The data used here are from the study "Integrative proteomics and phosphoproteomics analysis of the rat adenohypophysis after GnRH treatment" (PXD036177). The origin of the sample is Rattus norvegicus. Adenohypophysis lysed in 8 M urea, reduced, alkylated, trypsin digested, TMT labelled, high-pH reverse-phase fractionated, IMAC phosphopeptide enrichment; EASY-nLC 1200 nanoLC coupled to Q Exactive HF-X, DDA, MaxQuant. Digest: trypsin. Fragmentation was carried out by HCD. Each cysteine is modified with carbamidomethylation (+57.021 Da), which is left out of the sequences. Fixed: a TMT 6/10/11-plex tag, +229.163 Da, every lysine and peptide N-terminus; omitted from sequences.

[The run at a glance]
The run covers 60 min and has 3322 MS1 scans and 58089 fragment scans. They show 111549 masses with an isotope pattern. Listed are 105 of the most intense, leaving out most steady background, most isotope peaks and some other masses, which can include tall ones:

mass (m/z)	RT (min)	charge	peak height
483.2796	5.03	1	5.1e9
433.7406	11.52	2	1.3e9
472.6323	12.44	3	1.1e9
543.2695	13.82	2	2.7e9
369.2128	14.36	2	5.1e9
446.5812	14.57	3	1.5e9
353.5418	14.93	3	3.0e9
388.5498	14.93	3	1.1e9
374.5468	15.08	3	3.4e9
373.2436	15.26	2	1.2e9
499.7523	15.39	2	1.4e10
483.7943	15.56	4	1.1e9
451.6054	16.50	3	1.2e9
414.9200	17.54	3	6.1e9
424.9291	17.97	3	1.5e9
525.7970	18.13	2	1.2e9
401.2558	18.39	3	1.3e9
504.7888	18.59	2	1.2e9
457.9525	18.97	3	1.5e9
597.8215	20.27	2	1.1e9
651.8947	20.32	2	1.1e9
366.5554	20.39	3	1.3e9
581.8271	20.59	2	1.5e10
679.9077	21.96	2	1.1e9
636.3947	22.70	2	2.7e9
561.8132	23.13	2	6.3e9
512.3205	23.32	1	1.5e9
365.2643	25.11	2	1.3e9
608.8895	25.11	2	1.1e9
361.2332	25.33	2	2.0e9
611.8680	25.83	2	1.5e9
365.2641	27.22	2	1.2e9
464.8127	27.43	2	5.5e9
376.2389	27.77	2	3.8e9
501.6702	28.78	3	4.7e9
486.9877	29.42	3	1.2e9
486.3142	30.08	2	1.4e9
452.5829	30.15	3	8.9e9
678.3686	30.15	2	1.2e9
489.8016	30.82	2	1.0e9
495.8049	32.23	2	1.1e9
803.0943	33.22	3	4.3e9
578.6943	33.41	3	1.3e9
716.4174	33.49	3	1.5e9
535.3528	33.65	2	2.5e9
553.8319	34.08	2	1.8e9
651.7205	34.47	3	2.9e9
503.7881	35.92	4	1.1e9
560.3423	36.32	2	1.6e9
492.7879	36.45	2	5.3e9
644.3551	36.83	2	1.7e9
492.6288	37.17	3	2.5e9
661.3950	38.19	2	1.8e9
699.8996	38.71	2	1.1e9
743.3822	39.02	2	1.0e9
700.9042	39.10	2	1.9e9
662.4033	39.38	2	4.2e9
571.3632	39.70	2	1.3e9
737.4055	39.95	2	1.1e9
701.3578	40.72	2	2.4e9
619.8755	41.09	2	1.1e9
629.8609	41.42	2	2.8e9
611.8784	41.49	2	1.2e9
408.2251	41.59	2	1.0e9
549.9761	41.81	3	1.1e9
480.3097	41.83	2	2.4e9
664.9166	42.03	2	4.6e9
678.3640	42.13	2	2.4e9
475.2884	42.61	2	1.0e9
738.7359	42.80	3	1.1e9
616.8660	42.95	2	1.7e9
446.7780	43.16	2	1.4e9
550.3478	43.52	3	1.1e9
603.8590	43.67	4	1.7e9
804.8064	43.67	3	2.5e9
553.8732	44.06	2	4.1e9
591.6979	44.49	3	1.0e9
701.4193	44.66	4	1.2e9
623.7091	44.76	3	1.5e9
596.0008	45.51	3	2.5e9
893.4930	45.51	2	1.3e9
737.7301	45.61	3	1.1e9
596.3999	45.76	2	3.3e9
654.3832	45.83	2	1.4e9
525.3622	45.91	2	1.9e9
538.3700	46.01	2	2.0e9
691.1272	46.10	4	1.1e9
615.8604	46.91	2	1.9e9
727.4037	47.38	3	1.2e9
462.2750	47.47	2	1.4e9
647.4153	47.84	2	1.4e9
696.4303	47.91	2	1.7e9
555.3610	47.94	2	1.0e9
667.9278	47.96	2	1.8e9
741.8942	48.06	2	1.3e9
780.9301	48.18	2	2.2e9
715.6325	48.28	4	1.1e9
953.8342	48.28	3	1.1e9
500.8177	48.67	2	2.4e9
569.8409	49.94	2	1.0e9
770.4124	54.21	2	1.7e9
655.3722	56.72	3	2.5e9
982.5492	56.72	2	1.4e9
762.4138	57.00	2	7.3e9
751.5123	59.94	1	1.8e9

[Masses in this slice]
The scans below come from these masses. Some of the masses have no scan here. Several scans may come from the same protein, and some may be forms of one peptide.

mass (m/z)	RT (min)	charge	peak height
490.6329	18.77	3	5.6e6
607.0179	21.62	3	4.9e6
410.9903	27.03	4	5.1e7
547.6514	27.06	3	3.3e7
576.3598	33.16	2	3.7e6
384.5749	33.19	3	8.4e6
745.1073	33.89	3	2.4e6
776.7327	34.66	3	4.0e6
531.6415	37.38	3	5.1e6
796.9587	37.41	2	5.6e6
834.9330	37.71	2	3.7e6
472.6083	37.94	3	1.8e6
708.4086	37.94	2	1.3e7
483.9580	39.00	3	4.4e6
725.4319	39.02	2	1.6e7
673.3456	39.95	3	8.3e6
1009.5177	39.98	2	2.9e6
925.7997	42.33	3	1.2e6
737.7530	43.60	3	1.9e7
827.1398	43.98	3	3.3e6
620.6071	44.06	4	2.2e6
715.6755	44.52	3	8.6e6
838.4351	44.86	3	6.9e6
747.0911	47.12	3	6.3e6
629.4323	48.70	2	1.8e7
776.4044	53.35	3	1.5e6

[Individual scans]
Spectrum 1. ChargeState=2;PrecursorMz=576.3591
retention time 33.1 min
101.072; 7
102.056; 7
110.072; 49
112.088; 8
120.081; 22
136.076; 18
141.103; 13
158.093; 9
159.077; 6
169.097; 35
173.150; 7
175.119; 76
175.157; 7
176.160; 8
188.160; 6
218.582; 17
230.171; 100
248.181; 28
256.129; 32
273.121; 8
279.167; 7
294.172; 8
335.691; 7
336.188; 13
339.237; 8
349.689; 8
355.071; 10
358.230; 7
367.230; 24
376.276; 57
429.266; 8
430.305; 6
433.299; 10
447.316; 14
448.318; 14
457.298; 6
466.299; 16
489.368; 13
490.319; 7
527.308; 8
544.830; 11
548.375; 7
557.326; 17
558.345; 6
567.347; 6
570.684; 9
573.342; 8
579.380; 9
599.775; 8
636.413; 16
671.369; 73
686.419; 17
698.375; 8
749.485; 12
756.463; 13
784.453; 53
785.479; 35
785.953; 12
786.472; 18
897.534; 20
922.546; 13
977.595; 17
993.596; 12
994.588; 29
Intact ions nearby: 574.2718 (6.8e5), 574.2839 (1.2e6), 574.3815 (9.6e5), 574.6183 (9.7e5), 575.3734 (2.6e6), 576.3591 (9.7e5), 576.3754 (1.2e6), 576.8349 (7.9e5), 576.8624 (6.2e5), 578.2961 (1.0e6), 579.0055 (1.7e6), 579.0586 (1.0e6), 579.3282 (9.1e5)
Annotation:
| m/z | ion |
|---|---|
| 175.12 | y1 |
| 573.34 | y5 |
| 686.42 | y6 |
| 785.48 | y7 |
| 367.23 | b1 |
| 466.30 | b2 |
| 579.38 | b3 |
| 636.41 | b4 |
| 749.49 | b5 |
| 977.60 | b7 |
| 158.09 | y1-NH3 |
| 273.12 | y2-NH3 |
| 339.24 | a1 |
| 567.35 | prec-H2O 2+ |
| 110.07 | imm H |
| 112.09 | imm R-NH3 |
| 230.17 | cleaved tag |
What it could be:
1. HVLGILDR [99%]

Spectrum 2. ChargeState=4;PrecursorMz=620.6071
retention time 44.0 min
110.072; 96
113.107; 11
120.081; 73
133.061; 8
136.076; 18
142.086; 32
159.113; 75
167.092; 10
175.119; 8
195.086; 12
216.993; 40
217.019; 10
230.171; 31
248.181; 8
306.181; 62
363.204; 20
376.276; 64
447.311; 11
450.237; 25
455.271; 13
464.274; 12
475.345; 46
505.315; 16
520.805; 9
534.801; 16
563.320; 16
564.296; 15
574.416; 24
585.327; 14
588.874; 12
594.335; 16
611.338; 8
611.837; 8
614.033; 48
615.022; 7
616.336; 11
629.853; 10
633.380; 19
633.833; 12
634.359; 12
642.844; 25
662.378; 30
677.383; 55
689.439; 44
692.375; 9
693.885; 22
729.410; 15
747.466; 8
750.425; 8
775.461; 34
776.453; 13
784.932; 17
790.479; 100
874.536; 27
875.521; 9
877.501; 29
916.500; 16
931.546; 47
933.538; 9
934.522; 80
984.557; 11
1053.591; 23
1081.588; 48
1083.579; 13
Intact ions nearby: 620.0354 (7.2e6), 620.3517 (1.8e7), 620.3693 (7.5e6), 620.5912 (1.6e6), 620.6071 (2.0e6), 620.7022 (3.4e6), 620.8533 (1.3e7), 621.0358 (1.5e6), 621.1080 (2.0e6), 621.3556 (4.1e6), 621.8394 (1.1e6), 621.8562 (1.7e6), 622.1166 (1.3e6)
Annotation:
| m/z | ion |
|---|---|
| 376.28 | y1 |
| 505.32 | y2 |
| 633.38 | y3 |
| 594.34 | b6 2+ |
| 629.85 | b7 2+ |
| 693.89 | b8 2+ |
| 750.43 | b9 2+ |
| 875.52 | y5-H2O |
| 585.33 | b6-H2O 2+ |
| 784.93 | b10-H2O 2+ |
| 120.08 | imm F |
| 230.17 | cleaved tag |
What it could be:
1. KEEDVQAQISFLQEK [99%]

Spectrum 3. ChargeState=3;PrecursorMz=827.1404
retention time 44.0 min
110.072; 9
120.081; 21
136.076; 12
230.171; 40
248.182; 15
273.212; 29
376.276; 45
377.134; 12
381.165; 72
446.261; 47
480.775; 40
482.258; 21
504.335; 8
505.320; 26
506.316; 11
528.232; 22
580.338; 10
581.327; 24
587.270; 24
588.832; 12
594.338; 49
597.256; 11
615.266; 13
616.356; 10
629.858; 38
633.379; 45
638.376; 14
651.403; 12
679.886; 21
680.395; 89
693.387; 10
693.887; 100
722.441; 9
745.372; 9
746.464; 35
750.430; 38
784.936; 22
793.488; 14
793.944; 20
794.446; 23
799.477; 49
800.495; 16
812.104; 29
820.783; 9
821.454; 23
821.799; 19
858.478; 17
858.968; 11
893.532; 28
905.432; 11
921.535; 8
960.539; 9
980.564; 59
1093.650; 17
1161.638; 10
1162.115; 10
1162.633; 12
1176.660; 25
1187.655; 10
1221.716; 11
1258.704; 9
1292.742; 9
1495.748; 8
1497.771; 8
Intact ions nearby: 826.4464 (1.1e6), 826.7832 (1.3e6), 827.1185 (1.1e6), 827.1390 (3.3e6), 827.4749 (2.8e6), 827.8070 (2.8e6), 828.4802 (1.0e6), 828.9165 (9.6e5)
The same neutral mass as scan 2, in a different charge state and at about the same time. Recurring here: that scan's b6 2+, b7 2+, b8 2+, b9 2+, y1, y2 and y3.
Annotation:
| m/z | ion |
|---|---|
| 376.28 | y1 |
| 505.32 | y2 |
| 633.38 | y3 |
| 746.46 | y4 |
| 893.53 | y5 |
| 980.56 | y6 |
| 1093.65 | y7 |
| 1221.72 | y8 |
| 1292.74 | y9 |
| 960.54 | b4 |
| 480.78 | b4 2+ |
| 594.34 | b6 2+ |
| 1258.70 | b7 |
| 629.86 | b7 2+ |
| 693.89 | b8 2+ |
| 750.43 | b9 2+ |
| 793.94 | b10 2+ |
| 616.36 | y3-NH3 |
| 784.94 | b10-H2O 2+ |
| 858.48 | b11-H2O 2+ |
| 858.97 | b11-NH3 2+ |
| 120.08 | imm F |
| 230.17 | cleaved tag |
| 794.45 | b10 2+ M+1 |
What it could be:
1. KEEDVQAQISFLQEK [99%]

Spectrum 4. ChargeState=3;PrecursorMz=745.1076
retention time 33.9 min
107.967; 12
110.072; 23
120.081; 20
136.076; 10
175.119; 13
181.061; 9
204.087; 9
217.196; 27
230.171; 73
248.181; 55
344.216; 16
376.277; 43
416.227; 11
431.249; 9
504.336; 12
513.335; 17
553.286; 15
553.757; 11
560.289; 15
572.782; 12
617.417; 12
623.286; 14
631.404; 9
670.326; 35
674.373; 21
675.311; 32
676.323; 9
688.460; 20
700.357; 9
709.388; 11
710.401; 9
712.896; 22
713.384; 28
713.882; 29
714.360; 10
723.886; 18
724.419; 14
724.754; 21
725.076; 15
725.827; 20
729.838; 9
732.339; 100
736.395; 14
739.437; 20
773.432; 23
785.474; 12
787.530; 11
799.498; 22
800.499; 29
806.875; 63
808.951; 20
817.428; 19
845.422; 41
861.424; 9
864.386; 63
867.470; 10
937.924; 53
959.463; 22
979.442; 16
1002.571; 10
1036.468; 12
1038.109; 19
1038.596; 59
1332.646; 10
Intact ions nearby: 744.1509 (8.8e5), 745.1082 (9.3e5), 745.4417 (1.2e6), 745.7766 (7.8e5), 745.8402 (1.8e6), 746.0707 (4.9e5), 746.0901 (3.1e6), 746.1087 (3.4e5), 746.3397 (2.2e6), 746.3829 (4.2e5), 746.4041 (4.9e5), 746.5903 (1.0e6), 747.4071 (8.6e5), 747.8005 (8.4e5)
Annotation:
| m/z | ion |
|---|---|
| 376.28 | y1 |
| 504.34 | y2 |
| 617.42 | y3 |
| 688.46 | y4 |
| 787.53 | y5 |
| 344.22 | b1 |
| 861.42 | b6 |
| 674.37 | b8 2+ |
| 723.89 | b9 2+ |
| 773.43 | b10 2+ |
| 808.95 | b11 2+ |
| 714.36 | b5-H2O |
| 739.44 | prec-NH3 3+ |
| 230.17 | cleaved tag |
What it could be:
1. NASETEKEVVALQK [99%]

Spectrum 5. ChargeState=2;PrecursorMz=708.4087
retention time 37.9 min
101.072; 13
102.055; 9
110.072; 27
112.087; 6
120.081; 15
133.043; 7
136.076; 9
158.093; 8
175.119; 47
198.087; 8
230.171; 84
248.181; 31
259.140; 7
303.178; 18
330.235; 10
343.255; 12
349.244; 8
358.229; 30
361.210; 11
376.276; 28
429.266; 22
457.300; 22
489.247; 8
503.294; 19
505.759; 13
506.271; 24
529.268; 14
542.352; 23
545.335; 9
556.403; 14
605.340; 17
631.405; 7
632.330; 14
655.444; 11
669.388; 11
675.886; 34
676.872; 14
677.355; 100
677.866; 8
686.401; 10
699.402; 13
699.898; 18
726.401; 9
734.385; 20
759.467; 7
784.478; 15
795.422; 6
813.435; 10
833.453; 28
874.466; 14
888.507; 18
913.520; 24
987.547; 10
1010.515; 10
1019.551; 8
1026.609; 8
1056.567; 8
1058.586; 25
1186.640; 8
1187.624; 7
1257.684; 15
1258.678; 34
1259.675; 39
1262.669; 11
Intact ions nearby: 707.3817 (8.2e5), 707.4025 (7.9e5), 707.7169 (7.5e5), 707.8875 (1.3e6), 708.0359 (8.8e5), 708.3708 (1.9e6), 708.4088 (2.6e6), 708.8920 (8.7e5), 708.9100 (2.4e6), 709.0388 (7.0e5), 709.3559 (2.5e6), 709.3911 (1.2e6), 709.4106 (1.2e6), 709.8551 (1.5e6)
Annotation:
| m/z | ion |
|---|---|
| 175.12 | y1 |
| 503.29 | y4 |
| 632.33 | y5 |
| 874.47 | y7 |
| 987.55 | y8 |
| 1058.59 | y9 |
| 358.23 | b1 |
| 429.27 | b2 |
| 542.35 | b3 |
| 784.48 | b5 |
| 913.52 | b6 |
| 1026.61 | b7 |
| 158.09 | y1-NH3 |
| 259.14 | y2-NH3 |
| 330.24 | a1 |
| 699.40 | prec-H2O 2+ |
| 699.90 | prec-NH3 2+ |
| 101.07 | imm Q |
| 102.06 | imm E |
| 112.09 | imm R-NH3 |
| 230.17 | cleaved tag |
What it could be:
1. QAIIEELNTR [99%]

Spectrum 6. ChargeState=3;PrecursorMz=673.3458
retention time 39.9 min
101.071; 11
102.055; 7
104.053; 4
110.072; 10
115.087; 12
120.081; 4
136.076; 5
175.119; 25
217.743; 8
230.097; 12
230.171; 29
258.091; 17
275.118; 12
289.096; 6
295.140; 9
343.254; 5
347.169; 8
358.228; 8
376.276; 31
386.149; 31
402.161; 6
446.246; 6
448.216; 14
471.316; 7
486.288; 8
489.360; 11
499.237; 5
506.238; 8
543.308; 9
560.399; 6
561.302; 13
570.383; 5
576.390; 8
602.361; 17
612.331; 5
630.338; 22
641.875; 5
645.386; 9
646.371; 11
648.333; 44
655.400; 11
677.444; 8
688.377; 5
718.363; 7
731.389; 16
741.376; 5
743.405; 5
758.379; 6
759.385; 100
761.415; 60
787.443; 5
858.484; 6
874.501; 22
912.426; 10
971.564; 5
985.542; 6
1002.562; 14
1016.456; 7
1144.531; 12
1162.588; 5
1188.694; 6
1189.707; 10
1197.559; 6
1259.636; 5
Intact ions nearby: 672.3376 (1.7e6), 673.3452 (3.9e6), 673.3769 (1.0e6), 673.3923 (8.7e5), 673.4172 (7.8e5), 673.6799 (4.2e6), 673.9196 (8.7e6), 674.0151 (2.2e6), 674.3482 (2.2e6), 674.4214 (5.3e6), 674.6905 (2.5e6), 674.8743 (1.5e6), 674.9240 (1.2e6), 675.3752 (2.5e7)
Annotation:
| m/z | ion |
|---|---|
| 175.12 | y1 |
| 347.17 | y3 |
| 448.22 | y4 |
| 561.30 | y5 |
| 648.33 | y6 |
| 761.42 | y7 |
| 874.50 | y8 |
| 1002.56 | y9 |
| 1162.59 | y10 |
| 1259.64 | y11 |
| 358.23 | b1 |
| 486.29 | b2 |
| 543.31 | b3 |
| 630.34 | b4 |
| 759.39 | b5 |
| 1016.46 | b7 |
| 1144.53 | b8 |
| 743.41 | y7-H2O |
| 985.54 | y9-NH3 |
| 612.33 | b4-H2O |
| 741.38 | b5-H2O |
| 731.39 | a5 |
| 230.10 | PC-CO internal |
| 258.09 | PC internal |
| 289.10 | CQ internal |
| 386.15 | PCQ internal |
| 402.16 | QGSE internal |
| 499.24 | PCQI internal |
| 101.07 | imm Q |
| 102.06 | imm E |
| 230.17 | cleaved tag |
What it could be:
1. QQGSEPCQILSLTGDR [99%]
Likely interfering peptide: TDEIVALK [z=2] - y1 376.28, b2 446.25, y2 489.36, y3 560.40, b4 688.38, b5 787.44, b6 858.48, b7 971.56

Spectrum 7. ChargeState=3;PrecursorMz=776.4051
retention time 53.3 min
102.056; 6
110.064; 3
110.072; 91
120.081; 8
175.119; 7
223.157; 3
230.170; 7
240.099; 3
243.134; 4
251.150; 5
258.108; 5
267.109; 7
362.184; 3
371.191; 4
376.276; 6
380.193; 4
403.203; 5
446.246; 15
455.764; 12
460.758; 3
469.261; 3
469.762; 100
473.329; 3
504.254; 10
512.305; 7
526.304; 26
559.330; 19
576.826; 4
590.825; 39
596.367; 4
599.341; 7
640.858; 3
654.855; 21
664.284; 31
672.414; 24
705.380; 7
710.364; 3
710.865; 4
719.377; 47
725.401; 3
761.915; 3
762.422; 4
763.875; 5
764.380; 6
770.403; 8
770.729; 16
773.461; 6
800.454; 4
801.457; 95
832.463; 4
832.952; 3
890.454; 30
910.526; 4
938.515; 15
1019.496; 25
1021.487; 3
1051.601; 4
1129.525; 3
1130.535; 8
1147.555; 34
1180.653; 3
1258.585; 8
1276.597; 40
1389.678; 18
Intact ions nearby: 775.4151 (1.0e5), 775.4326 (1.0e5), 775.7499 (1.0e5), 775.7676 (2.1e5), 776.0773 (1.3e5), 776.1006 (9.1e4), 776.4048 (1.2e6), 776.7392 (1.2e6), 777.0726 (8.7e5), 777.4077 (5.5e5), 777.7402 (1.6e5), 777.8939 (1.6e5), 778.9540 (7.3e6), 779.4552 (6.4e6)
Annotation:
| m/z | ion |
|---|---|
| 175.12 | y1 |
| 403.20 | y3 |
| 504.25 | y4 |
| 664.28 | y5 |
| 890.45 | y7 |
| 1019.50 | y8 |
| 1147.56 | y9 |
| 1276.60 | y10 |
| 1389.68 | y11 |
| 763.88 | y12 2+ |
| 446.25 | b2 |
| 559.33 | b3 |
| 672.41 | b4 |
| 801.46 | b5 |
| 938.52 | b6 |
| 469.76 | b6 2+ |
| 1051.60 | b7 |
| 526.30 | b7 2+ |
| 1180.65 | b8 |
| 590.83 | b8 2+ |
| 654.86 | b9 2+ |
| 719.38 | b10 2+ |
| 832.46 | b12 2+ |
| 1130.54 | y9-NH3 |
| 1258.59 | y10-H2O |
| 460.76 | b6-H2O 2+ |
| 710.87 | b10-NH3 2+ |
| 773.46 | a5 |
| 910.53 | a6 |
| 770.40 | prec-H2O 3+ |
| 770.73 | prec-NH3 3+ |
| 223.16 | HL-CO internal |
| 240.10 | EQ-H2O internal |
| 243.13 | IE internal |
| 251.15 | HL internal |
| 258.11 | EQ internal |
| 267.11 | EH internal |
| 362.18 | IEH-H2O internal |
| 371.19 | LEQ internal |
| 380.19 | IEH internal |
| 102.06 | imm E |
| 110.07 | imm H |
| 230.17 | cleaved tag |
| 764.38 | y12 2+ M+1 |
What it could be:
1. TDIIEHLEQELLCTNNR [99%]

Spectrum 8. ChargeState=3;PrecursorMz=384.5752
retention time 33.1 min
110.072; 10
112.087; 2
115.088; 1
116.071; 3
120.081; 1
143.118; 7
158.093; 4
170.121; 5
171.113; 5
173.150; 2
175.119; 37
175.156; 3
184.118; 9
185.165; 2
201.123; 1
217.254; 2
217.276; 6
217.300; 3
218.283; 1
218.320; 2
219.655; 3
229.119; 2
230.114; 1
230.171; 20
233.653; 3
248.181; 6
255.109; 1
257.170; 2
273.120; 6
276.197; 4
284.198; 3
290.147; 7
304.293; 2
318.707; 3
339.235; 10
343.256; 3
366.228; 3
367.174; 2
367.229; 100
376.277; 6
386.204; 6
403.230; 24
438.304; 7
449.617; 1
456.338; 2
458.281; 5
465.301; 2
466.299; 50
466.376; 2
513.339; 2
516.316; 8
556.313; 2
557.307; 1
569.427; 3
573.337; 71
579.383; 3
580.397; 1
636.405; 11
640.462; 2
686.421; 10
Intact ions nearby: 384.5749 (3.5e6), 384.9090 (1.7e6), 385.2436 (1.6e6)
The same neutral mass as scan 1, in a different charge state and at about the same time. Shared peaks include that scan's b1, b2, b3, b4, y1, y5 and y6.
Annotation:
| m/z | ion |
|---|---|
| 175.12 | y1 |
| 290.15 | y2 |
| 403.23 | y3 |
| 516.32 | y4 |
| 573.34 | y5 |
| 686.42 | y6 |
| 367.23 | b1 |
| 184.12 | b1 2+ |
| 466.30 | b2 |
| 233.65 | b2 2+ |
| 579.38 | b3 |
| 636.41 | b4 |
| 318.71 | b4 2+ |
| 158.09 | y1-NH3 |
| 273.12 | y2-NH3 |
| 386.20 | y3-NH3 |
| 556.31 | y5-NH3 |
| 339.24 | a1 |
| 438.30 | a2 |
| 143.12 | LG-CO internal |
| 171.11 | LG internal |
| 201.12 | LD-CO internal |
| 229.12 | LD internal |
| 284.20 | LGI internal |
| 110.07 | imm H |
| 112.09 | imm R-NH3 |
| 230.17 | cleaved tag |
What it could be:
1. HVLGILDR [99%]

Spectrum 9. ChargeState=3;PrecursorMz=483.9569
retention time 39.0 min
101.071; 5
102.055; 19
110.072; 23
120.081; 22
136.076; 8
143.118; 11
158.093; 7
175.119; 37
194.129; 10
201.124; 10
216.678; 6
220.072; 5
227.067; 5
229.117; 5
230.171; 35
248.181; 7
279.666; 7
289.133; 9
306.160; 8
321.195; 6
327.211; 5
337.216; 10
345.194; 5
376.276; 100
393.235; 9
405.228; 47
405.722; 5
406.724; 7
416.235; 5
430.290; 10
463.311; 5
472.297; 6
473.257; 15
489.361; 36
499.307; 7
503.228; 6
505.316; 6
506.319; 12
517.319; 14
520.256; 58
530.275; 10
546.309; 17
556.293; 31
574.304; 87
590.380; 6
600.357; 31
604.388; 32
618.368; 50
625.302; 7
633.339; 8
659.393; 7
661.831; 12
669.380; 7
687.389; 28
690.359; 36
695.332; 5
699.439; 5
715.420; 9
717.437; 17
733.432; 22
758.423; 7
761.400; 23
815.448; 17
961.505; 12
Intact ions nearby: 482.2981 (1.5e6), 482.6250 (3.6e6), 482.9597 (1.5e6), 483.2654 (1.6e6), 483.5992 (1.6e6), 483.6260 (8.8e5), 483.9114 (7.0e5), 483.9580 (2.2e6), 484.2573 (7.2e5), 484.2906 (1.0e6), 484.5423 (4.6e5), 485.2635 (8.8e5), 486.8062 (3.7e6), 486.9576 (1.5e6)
Annotation:
| m/z | ion |
|---|---|
| 376.28 | y1 |
| 489.36 | y2 |
| 604.39 | y3 |
| 733.43 | y4 |
| 430.29 | b2 |
| 517.32 | b3 |
| 618.37 | b4 |
| 717.44 | b5 |
| 961.51 | b7 |
| 715.42 | y4-H2O |
| 499.31 | b3-H2O |
| 600.36 | b4-H2O |
| 102.06 | imm E |
| 230.17 | cleaved tag |
What it could be:
1. SLSTVEDLK [99%]

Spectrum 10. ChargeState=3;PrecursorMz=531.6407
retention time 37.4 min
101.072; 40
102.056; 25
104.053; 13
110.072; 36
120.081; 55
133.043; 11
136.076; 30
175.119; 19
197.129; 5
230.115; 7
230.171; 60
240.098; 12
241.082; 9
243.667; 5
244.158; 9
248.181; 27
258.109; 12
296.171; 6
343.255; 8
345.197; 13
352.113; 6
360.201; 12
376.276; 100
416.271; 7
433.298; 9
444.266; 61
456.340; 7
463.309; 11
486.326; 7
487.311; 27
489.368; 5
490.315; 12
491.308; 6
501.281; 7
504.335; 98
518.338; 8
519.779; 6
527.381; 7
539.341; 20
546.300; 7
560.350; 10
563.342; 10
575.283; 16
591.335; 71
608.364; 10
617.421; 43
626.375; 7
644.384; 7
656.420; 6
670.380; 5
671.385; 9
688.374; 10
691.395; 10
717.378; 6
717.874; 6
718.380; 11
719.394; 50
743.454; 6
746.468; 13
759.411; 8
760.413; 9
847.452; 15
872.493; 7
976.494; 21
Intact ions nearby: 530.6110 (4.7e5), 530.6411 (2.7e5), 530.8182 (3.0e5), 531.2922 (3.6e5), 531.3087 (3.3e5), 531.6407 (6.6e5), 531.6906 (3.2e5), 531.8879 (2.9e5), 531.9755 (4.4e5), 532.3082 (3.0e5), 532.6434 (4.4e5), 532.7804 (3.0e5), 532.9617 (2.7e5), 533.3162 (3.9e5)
Annotation:
| m/z | ion |
|---|---|
| 376.28 | y1 |
| 504.34 | y2 |
| 617.42 | y3 |
| 746.47 | y4 |
| 345.20 | b1 |
| 444.27 | b2 |
| 591.34 | b3 |
| 719.39 | b4 |
| 847.45 | b5 |
| 976.49 | b6 |
| 486.33 | y2-H2O |
| 487.31 | y2-NH3 |
| 244.16 | y2-NH3 2+ |
| 416.27 | a2 |
| 563.34 | a3 |
| 691.40 | a4 |
| 230.12 | QE-CO internal |
| 240.10 | QE-H2O internal |
| 258.11 | QE internal |
| 101.07 | imm Q |
| 102.06 | imm E |
| 120.08 | imm F |
| 230.17 | cleaved tag |
What it could be:
1. DVFQQEIQK [99%]

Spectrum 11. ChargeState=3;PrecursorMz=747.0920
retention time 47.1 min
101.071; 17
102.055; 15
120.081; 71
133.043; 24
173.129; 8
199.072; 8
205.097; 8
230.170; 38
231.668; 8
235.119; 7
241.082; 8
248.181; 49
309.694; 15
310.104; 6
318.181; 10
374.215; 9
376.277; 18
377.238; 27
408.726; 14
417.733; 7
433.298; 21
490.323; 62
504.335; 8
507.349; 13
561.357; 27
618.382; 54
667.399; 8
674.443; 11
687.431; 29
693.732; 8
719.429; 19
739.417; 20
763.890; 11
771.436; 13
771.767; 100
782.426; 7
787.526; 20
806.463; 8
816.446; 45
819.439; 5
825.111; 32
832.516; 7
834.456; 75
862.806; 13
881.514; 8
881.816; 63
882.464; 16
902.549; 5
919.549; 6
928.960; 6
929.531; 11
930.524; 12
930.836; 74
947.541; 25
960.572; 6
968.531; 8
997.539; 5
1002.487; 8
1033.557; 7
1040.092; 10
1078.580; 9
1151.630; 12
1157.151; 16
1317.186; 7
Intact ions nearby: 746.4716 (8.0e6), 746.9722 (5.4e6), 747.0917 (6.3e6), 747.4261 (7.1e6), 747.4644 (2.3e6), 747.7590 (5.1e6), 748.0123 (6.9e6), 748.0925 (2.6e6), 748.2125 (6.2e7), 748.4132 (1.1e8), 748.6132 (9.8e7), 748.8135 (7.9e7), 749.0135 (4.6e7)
Annotation:
| m/z | ion |
|---|---|
| 376.28 | y1 |
| 504.34 | y2 |
| 667.40 | y3 |
| 782.43 | y4 |
| 1151.63 | y7 |
| 618.38 | b3 |
| 719.43 | b4 |
| 832.52 | b5 |
| 960.57 | b6 |
| 101.07 | imm Q |
| 120.08 | imm F |
| 230.17 | cleaved tag |
What it could be:
1. QIFTLQQQLQDYQK [99%]

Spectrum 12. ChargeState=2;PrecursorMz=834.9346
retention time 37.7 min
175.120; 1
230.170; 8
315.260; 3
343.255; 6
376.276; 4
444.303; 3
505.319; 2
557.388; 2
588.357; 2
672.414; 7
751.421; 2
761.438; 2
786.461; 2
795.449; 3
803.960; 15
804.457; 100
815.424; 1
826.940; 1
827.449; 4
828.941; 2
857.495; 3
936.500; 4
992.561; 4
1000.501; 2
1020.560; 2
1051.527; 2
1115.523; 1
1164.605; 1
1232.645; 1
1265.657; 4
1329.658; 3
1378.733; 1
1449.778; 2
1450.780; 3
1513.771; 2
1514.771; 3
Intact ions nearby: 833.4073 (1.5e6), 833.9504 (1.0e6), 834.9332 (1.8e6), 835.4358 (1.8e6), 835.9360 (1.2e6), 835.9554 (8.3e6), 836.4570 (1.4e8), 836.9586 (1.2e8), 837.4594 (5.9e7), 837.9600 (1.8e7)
Annotation:
| m/z | ion |
|---|---|
| 175.12 | y1 |
| 815.42 | b5-H2O |
| 230.17 | cleaved tag |
What it could be:
1. NFEVNYQELQR [60%]
2. another sequence or form [40%]

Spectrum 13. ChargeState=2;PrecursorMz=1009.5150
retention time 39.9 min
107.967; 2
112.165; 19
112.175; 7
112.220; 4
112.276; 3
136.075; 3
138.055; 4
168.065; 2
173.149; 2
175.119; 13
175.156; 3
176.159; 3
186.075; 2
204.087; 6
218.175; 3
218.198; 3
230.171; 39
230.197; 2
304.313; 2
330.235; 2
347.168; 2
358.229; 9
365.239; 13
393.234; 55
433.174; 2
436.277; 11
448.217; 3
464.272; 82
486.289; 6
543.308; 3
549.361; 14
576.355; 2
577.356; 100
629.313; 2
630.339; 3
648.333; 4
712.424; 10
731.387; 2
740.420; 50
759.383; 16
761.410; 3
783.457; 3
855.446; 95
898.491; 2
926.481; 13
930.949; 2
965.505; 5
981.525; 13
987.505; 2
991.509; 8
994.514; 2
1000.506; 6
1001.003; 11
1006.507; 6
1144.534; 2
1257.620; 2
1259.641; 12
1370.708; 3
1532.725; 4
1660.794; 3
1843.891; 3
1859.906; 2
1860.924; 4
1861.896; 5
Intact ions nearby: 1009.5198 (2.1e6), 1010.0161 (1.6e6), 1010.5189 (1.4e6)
Same neutral mass as scan 6, at another charge and at about the same time. Recurring here: scan 6's b5, b8, y1, y3, y4, y6, y7 and y11.
Annotation:
| m/z | ion |
|---|---|
| 175.12 | y1 |
| 347.17 | y3 |
| 448.22 | y4 |
| 648.33 | y6 |
| 761.41 | y7 |
| 1259.64 | y11 |
| 1532.73 | y14 |
| 1660.79 | y15 |
| 358.23 | b1 |
| 486.29 | b2 |
| 543.31 | b3 |
| 630.34 | b4 |
| 759.38 | b5 |
| 1144.53 | b8 |
| 1257.62 | b9 |
| 1370.71 | b10 |
| 1843.89 | b15 |
| 330.24 | a1 |
| 731.39 | a5 |
| 1000.51 | prec-H2O 2+ |
| 1001.00 | prec-NH3 2+ |
| 230.17 | cleaved tag |
What it could be:
1. QQGSEPCQILSLTGDR [99%]

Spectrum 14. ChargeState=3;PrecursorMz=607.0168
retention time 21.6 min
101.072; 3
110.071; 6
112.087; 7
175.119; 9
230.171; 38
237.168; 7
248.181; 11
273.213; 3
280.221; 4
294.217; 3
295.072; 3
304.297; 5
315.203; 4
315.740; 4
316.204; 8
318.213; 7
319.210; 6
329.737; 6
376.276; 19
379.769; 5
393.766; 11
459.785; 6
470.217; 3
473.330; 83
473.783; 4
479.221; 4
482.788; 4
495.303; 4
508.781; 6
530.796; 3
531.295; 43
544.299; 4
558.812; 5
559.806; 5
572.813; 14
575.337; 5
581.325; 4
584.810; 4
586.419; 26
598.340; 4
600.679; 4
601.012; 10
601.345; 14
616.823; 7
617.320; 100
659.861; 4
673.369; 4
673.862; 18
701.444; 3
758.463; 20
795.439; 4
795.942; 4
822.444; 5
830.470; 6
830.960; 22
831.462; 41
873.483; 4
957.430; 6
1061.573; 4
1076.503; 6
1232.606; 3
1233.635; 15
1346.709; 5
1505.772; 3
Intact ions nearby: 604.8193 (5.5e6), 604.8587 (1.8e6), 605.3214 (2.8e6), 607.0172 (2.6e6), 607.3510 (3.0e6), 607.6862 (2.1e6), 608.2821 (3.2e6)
Annotation:
| m/z | ion |
|---|---|
| 376.28 | y1 |
| 473.33 | y2 |
| 237.17 | y2 2+ |
| 586.42 | y3 |
| 701.44 | y4 |
| 758.46 | y5 |
| 873.48 | y6 |
| 1232.61 | y9 |
| 616.82 | y9 2+ |
| 294.22 | b1 2+ |
| 329.74 | b2 2+ |
| 393.77 | b3 2+ |
| 473.78 | b4 2+ |
| 1061.57 | b5 |
| 531.30 | b5 2+ |
| 559.81 | b6 2+ |
| 1233.64 | b7 |
| 617.32 | b7 2+ |
| 1346.71 | b8 |
| 673.86 | b8 2+ |
| 601.01 | prec-H2O 3+ |
| 601.35 | prec-NH3 3+ |
| 101.07 | imm Q |
| 230.17 | cleaved tag |
What it could be:
1. KAQCDGDIPK [99%]

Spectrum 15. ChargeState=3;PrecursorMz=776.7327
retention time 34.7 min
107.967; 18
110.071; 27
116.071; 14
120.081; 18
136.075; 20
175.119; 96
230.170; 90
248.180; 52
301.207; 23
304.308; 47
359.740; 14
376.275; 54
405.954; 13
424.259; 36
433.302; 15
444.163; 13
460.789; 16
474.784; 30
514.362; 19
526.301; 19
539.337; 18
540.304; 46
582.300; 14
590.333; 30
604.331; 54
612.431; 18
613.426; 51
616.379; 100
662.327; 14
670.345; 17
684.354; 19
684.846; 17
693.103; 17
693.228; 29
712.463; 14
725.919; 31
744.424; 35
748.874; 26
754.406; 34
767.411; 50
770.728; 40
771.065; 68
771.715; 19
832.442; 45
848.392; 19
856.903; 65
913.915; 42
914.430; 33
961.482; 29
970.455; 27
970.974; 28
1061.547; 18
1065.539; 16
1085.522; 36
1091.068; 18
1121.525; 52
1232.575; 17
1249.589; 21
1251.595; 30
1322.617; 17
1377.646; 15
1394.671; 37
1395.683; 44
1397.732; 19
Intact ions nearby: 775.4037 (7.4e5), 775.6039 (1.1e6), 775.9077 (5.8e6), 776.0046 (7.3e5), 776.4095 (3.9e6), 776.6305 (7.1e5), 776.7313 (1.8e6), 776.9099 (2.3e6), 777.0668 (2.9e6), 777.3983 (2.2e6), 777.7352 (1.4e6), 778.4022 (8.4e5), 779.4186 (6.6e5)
Annotation:
| m/z | ion |
|---|---|
| 175.12 | y1 |
| 616.38 | y5 |
| 832.44 | y7 |
| 961.48 | y8 |
| 1121.53 | y9 |
| 1249.59 | y10 |
| 359.74 | b2 2+ |
| 424.26 | b3 2+ |
| 474.78 | b4 2+ |
| 540.30 | b5 2+ |
| 604.33 | b6 2+ |
| 684.35 | b7 2+ |
| 748.87 | b8 2+ |
| 856.90 | b10 2+ |
| 913.92 | b11 2+ |
| 970.46 | b12 2+ |
| 1232.58 | y10-NH3 |
| 848.39 | b10-NH3 2+ |
| 770.73 | prec-H2O 3+ |
| 771.07 | prec-NH3 3+ |
| 230.17 | cleaved tag |
What it could be:
1. KMETMQCETDNLITR [99%]

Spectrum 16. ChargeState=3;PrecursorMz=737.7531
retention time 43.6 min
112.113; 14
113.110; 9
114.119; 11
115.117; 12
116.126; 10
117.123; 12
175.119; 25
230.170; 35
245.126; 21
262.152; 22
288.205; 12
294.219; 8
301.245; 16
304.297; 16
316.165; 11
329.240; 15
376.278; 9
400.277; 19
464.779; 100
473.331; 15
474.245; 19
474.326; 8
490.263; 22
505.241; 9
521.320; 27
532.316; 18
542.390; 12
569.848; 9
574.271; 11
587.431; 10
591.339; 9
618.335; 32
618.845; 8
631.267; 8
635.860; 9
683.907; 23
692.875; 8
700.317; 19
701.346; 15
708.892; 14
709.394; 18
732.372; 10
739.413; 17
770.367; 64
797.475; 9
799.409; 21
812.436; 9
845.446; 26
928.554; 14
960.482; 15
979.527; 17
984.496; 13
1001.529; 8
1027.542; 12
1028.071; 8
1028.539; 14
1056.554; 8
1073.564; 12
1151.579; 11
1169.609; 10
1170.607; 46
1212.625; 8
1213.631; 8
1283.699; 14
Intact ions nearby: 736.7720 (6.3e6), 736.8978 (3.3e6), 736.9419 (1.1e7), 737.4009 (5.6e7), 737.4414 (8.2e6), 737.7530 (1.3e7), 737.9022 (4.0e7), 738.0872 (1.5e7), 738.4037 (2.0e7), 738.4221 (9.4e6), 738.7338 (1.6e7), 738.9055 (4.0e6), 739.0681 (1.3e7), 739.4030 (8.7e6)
Annotation:
| m/z | ion |
|---|---|
| 175.12 | y1 |
| 505.24 | y4 |
| 732.37 | y6 |
| 845.45 | y7 |
| 960.48 | y8 |
| 1073.56 | y9 |
| 1170.61 | y10 |
| 1283.70 | y11 |
| 587.43 | b1 |
| 294.22 | b1 2+ |
| 928.55 | b4 |
| 464.78 | b4 2+ |
| 521.32 | b5 2+ |
| 569.85 | b6 2+ |
| 683.91 | b8 2+ |
| 797.48 | b10 2+ |
| 230.17 | cleaved tag |
What it could be:
1. KPEDIPLDINLSNER [99%]

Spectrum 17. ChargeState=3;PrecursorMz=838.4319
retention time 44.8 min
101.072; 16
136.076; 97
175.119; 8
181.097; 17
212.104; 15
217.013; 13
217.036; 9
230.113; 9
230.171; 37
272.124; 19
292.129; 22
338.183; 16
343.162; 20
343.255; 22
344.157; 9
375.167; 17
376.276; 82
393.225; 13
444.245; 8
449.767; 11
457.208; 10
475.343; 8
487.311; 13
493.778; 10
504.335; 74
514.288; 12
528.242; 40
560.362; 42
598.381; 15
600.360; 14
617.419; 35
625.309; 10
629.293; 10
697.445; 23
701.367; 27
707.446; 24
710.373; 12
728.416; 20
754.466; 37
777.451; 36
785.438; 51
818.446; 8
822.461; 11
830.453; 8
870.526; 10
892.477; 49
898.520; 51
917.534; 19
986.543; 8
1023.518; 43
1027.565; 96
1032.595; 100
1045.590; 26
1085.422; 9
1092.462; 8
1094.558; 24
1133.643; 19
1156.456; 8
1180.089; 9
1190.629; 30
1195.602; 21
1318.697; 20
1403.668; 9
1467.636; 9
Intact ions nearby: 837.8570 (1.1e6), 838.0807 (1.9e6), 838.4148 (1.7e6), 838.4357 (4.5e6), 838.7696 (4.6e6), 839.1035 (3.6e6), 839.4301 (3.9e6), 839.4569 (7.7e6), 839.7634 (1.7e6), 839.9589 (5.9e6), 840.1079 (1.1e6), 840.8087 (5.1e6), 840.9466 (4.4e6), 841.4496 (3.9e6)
Annotation:
| m/z | ion |
|---|---|
| 376.28 | y1 |
| 504.34 | y2 |
| 617.42 | y3 |
| 777.45 | y4 |
| 892.48 | y5 |
| 1023.52 | y6 |
| 1094.56 | y7 |
| 1195.60 | y8 |
| 343.26 | b1 |
| 600.36 | b3 |
| 728.42 | b4 |
| 785.44 | b5 |
| 898.52 | b6 |
| 1027.57 | b7 |
| 1190.63 | b8 |
| 1318.70 | b9 |
| 487.31 | y2-NH3 |
| 870.53 | a6 |
| 212.10 | QT-H2O internal |
| 230.11 | QT internal |
| 292.13 | YQ internal |
| 101.07 | imm Q |
| 136.08 | imm Y |
| 230.17 | cleaved tag |
What it could be:
1. IQEQGIEYQTAMDCLQK [99%]

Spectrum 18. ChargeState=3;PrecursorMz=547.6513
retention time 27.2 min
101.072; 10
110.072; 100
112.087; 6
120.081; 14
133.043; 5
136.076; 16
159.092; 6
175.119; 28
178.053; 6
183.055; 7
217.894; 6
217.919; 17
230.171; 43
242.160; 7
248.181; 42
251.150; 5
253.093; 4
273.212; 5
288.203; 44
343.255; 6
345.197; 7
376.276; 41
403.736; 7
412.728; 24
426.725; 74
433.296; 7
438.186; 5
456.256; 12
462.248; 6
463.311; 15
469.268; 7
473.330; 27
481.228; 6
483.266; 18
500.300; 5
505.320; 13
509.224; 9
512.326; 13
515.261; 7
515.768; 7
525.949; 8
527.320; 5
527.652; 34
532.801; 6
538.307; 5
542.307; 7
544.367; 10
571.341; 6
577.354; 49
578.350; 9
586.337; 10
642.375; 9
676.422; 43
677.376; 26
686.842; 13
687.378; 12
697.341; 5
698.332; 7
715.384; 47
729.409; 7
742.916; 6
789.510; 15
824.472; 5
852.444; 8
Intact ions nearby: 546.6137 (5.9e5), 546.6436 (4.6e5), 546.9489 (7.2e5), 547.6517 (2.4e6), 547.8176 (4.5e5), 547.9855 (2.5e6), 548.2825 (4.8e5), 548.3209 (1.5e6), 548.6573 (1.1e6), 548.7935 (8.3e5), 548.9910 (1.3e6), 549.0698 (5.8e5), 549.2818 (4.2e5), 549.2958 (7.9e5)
Annotation:
| m/z | ion |
|---|---|
| 376.28 | y1 |
| 463.31 | y2 |
| 577.35 | y3 |
| 676.42 | y4 |
| 789.51 | y5 |
| 345.20 | b1 |
| 586.34 | b3 |
| 715.38 | b4 |
| 852.44 | b5 |
| 426.73 | b5 2+ |
| 483.27 | b6 2+ |
| 532.80 | b7 2+ |
| 251.15 | HL internal |
| 101.07 | imm Q |
| 110.07 | imm H |
| 230.17 | cleaved tag |
What it could be:
1. DLQEHLVNSK [99%]

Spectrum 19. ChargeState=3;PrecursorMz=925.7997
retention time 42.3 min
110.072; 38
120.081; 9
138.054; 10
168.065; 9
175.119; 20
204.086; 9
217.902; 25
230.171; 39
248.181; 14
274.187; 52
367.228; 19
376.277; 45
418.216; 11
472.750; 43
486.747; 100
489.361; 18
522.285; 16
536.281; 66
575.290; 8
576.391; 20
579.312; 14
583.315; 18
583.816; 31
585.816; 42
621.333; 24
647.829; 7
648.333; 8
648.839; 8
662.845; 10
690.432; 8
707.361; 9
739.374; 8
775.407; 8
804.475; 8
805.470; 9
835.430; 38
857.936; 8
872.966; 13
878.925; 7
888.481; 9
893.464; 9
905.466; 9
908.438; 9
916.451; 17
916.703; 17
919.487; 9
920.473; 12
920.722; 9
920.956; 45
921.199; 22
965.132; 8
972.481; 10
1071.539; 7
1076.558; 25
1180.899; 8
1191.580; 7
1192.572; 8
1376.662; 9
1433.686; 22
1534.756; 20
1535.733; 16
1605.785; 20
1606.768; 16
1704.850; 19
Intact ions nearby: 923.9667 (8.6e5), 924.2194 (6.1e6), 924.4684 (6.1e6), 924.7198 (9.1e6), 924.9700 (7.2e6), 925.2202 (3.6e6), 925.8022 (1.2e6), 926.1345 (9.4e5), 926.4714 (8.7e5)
Annotation:
| m/z | ion |
|---|---|
| 175.12 | y1 |
| 274.19 | y2 |
| 575.29 | y4 |
| 775.41 | y6 |
| 888.48 | y7 |
| 1076.56 | y9 |
| 1191.58 | y10 |
| 1376.66 | y12 |
| 1433.69 | y13 |
| 1534.76 | y14 |
| 1605.79 | y15 |
| 1704.85 | y16 |
| 367.23 | b1 |
| 579.31 | b3 |
| 707.36 | b4 |
| 835.43 | b5 |
| 418.22 | b5 2+ |
| 972.48 | b6 |
| 486.75 | b6 2+ |
| 1071.54 | b7 |
| 536.28 | b7 2+ |
| 585.82 | b8 2+ |
| 621.33 | b9 2+ |
| 878.93 | b15 2+ |
| 893.46 | y17-H2O 2+ |
| 662.85 | b10-H2O 2+ |
| 110.07 | imm H |
| 230.17 | cleaved tag |
What it could be:
1. HPDQQHVVATGGQDGMLSIWDVR [99%]

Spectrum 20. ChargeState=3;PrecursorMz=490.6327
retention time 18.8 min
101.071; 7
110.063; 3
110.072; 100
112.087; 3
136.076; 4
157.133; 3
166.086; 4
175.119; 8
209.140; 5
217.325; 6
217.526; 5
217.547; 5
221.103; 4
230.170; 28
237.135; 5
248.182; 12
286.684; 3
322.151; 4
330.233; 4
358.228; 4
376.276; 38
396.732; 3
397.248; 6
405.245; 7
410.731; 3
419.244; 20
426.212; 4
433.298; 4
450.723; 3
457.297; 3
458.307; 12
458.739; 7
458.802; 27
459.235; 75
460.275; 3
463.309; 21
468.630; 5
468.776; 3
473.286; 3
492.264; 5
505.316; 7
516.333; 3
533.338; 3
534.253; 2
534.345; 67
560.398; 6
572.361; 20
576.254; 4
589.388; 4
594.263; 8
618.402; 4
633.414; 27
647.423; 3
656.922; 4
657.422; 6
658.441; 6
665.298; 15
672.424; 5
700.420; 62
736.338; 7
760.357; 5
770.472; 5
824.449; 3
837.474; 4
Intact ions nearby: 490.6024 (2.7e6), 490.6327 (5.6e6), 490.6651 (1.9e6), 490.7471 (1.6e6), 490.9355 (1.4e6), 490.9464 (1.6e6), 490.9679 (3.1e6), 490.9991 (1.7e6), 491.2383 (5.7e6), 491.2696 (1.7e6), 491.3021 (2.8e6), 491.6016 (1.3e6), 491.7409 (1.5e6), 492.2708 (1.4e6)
Annotation:
| m/z | ion |
|---|---|
| 376.28 | y1 |
| 463.31 | y2 |
| 534.35 | y3 |
| 633.41 | y4 |
| 770.47 | y5 |
| 358.23 | b1 |
| 572.36 | b3 |
| 700.42 | b4 |
| 837.47 | b5 |
| 419.24 | b5 2+ |
| 468.78 | b6 2+ |
| 516.33 | y3-H2O |
| 410.73 | b5-NH3 2+ |
| 330.23 | a1 |
| 672.42 | a4 |
| 209.14 | HV-CO internal |
| 237.14 | HV internal |
| 101.07 | imm Q |
| 110.07 | imm H |
| 230.17 | cleaved tag |
What it could be:
1. QTLQHVASK [99%]

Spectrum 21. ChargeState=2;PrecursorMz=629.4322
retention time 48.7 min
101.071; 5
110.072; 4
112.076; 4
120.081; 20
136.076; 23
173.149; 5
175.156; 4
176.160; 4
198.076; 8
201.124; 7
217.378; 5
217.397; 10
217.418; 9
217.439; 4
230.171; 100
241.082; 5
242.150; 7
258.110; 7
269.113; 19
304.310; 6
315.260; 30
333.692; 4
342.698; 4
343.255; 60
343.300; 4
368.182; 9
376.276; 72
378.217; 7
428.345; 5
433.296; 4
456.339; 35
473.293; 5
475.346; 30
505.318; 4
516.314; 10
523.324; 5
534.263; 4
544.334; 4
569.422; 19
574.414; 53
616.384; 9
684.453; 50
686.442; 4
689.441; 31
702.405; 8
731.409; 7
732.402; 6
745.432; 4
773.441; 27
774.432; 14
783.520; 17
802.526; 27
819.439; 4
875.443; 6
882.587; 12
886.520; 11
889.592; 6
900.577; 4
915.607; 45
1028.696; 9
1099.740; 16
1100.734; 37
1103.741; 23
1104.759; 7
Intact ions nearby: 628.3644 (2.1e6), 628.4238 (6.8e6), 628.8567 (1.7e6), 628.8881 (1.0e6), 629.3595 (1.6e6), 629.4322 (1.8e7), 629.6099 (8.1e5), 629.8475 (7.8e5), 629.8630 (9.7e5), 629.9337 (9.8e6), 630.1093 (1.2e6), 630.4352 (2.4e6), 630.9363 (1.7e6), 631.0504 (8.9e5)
Annotation:
| m/z | ion |
|---|---|
| 376.28 | y1 |
| 475.35 | y2 |
| 574.41 | y3 |
| 689.44 | y4 |
| 802.53 | y5 |
| 915.61 | y6 |
| 343.26 | b1 |
| 456.34 | b2 |
| 569.42 | b3 |
| 684.45 | b4 |
| 783.52 | b5 |
| 882.59 | b6 |
| 315.26 | a1 |
| 428.35 | a2 |
| 230.17 | cleaved tag |
What it could be:
1. ILLDVVK [99%]

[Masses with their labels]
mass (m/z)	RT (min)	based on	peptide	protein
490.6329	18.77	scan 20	QTLQHVASK	Akap9
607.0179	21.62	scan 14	KAQCDGDIPK	Akap9
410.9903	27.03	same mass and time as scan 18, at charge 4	DLQEHLVNSK	Akap9
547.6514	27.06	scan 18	DLQEHLVNSK	Akap9
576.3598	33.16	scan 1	HVLGILDR	Akap9
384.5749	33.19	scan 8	HVLGILDR	Akap9
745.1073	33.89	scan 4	NASETEKEVVALQK	Akap9
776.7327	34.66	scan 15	KMETMQCETDNLITR	Akap9
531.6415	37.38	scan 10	DVFQQEIQK	Akap9
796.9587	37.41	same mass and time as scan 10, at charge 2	DVFQQEIQK	Akap9
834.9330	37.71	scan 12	NFEVNYQELQR (uncertain)	Akap9, if the peptide is right
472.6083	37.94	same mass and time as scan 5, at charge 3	QAIIEELNTR	Akap9
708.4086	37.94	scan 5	QAIIEELNTR	Akap9
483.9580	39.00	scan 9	SLSTVEDLK	Akap9
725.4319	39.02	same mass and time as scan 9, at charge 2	SLSTVEDLK	Akap9
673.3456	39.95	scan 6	QQGSEPCQILSLTGDR	Nup43
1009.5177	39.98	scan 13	QQGSEPCQILSLTGDR	Nup43
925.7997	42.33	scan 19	HPDQQHVVATGGQDGMLSIWDVR	Nup43
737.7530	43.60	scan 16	KPEDIPLDINLSNER	Akap9
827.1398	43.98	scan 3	KEEDVQAQISFLQEK	Akap9
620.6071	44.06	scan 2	KEEDVQAQISFLQEK	Akap9
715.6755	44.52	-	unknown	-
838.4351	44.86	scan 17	IQEQGIEYQTAMDCLQK	Akap9
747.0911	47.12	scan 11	QIFTLQQQLQDYQK	Akap9
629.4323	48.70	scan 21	ILLDVVK	Akap9
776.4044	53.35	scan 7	TDIIEHLEQELLCTNNR	Akap9

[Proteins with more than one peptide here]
- Scans 1, 2, 3, 4, 5, 7, 8, 9, 10, 11, 14, 15, 16, 17, 18, 20 and 21: 15 peptides of A-kinase anchoring protein 9 (Akap9, A0A0G2K548). These scans cover residues 24-33, 256-284, 308-317, 544-552, 657-671, 684-693, 1660-1674, 1687-1693, 1705-1712, 1894-1910, 2046-2054, 2592-2605, 3011-3027 and 3458-3466 of its 3847 residues. Scan 12 may belong here too.
- Scans 6, 13 and 19: 2 peptides of Nucleoporin 43 (Nup43, A0ABK0LHU0). These scans cover residues 211-226 and 235-257 of its 387 residues.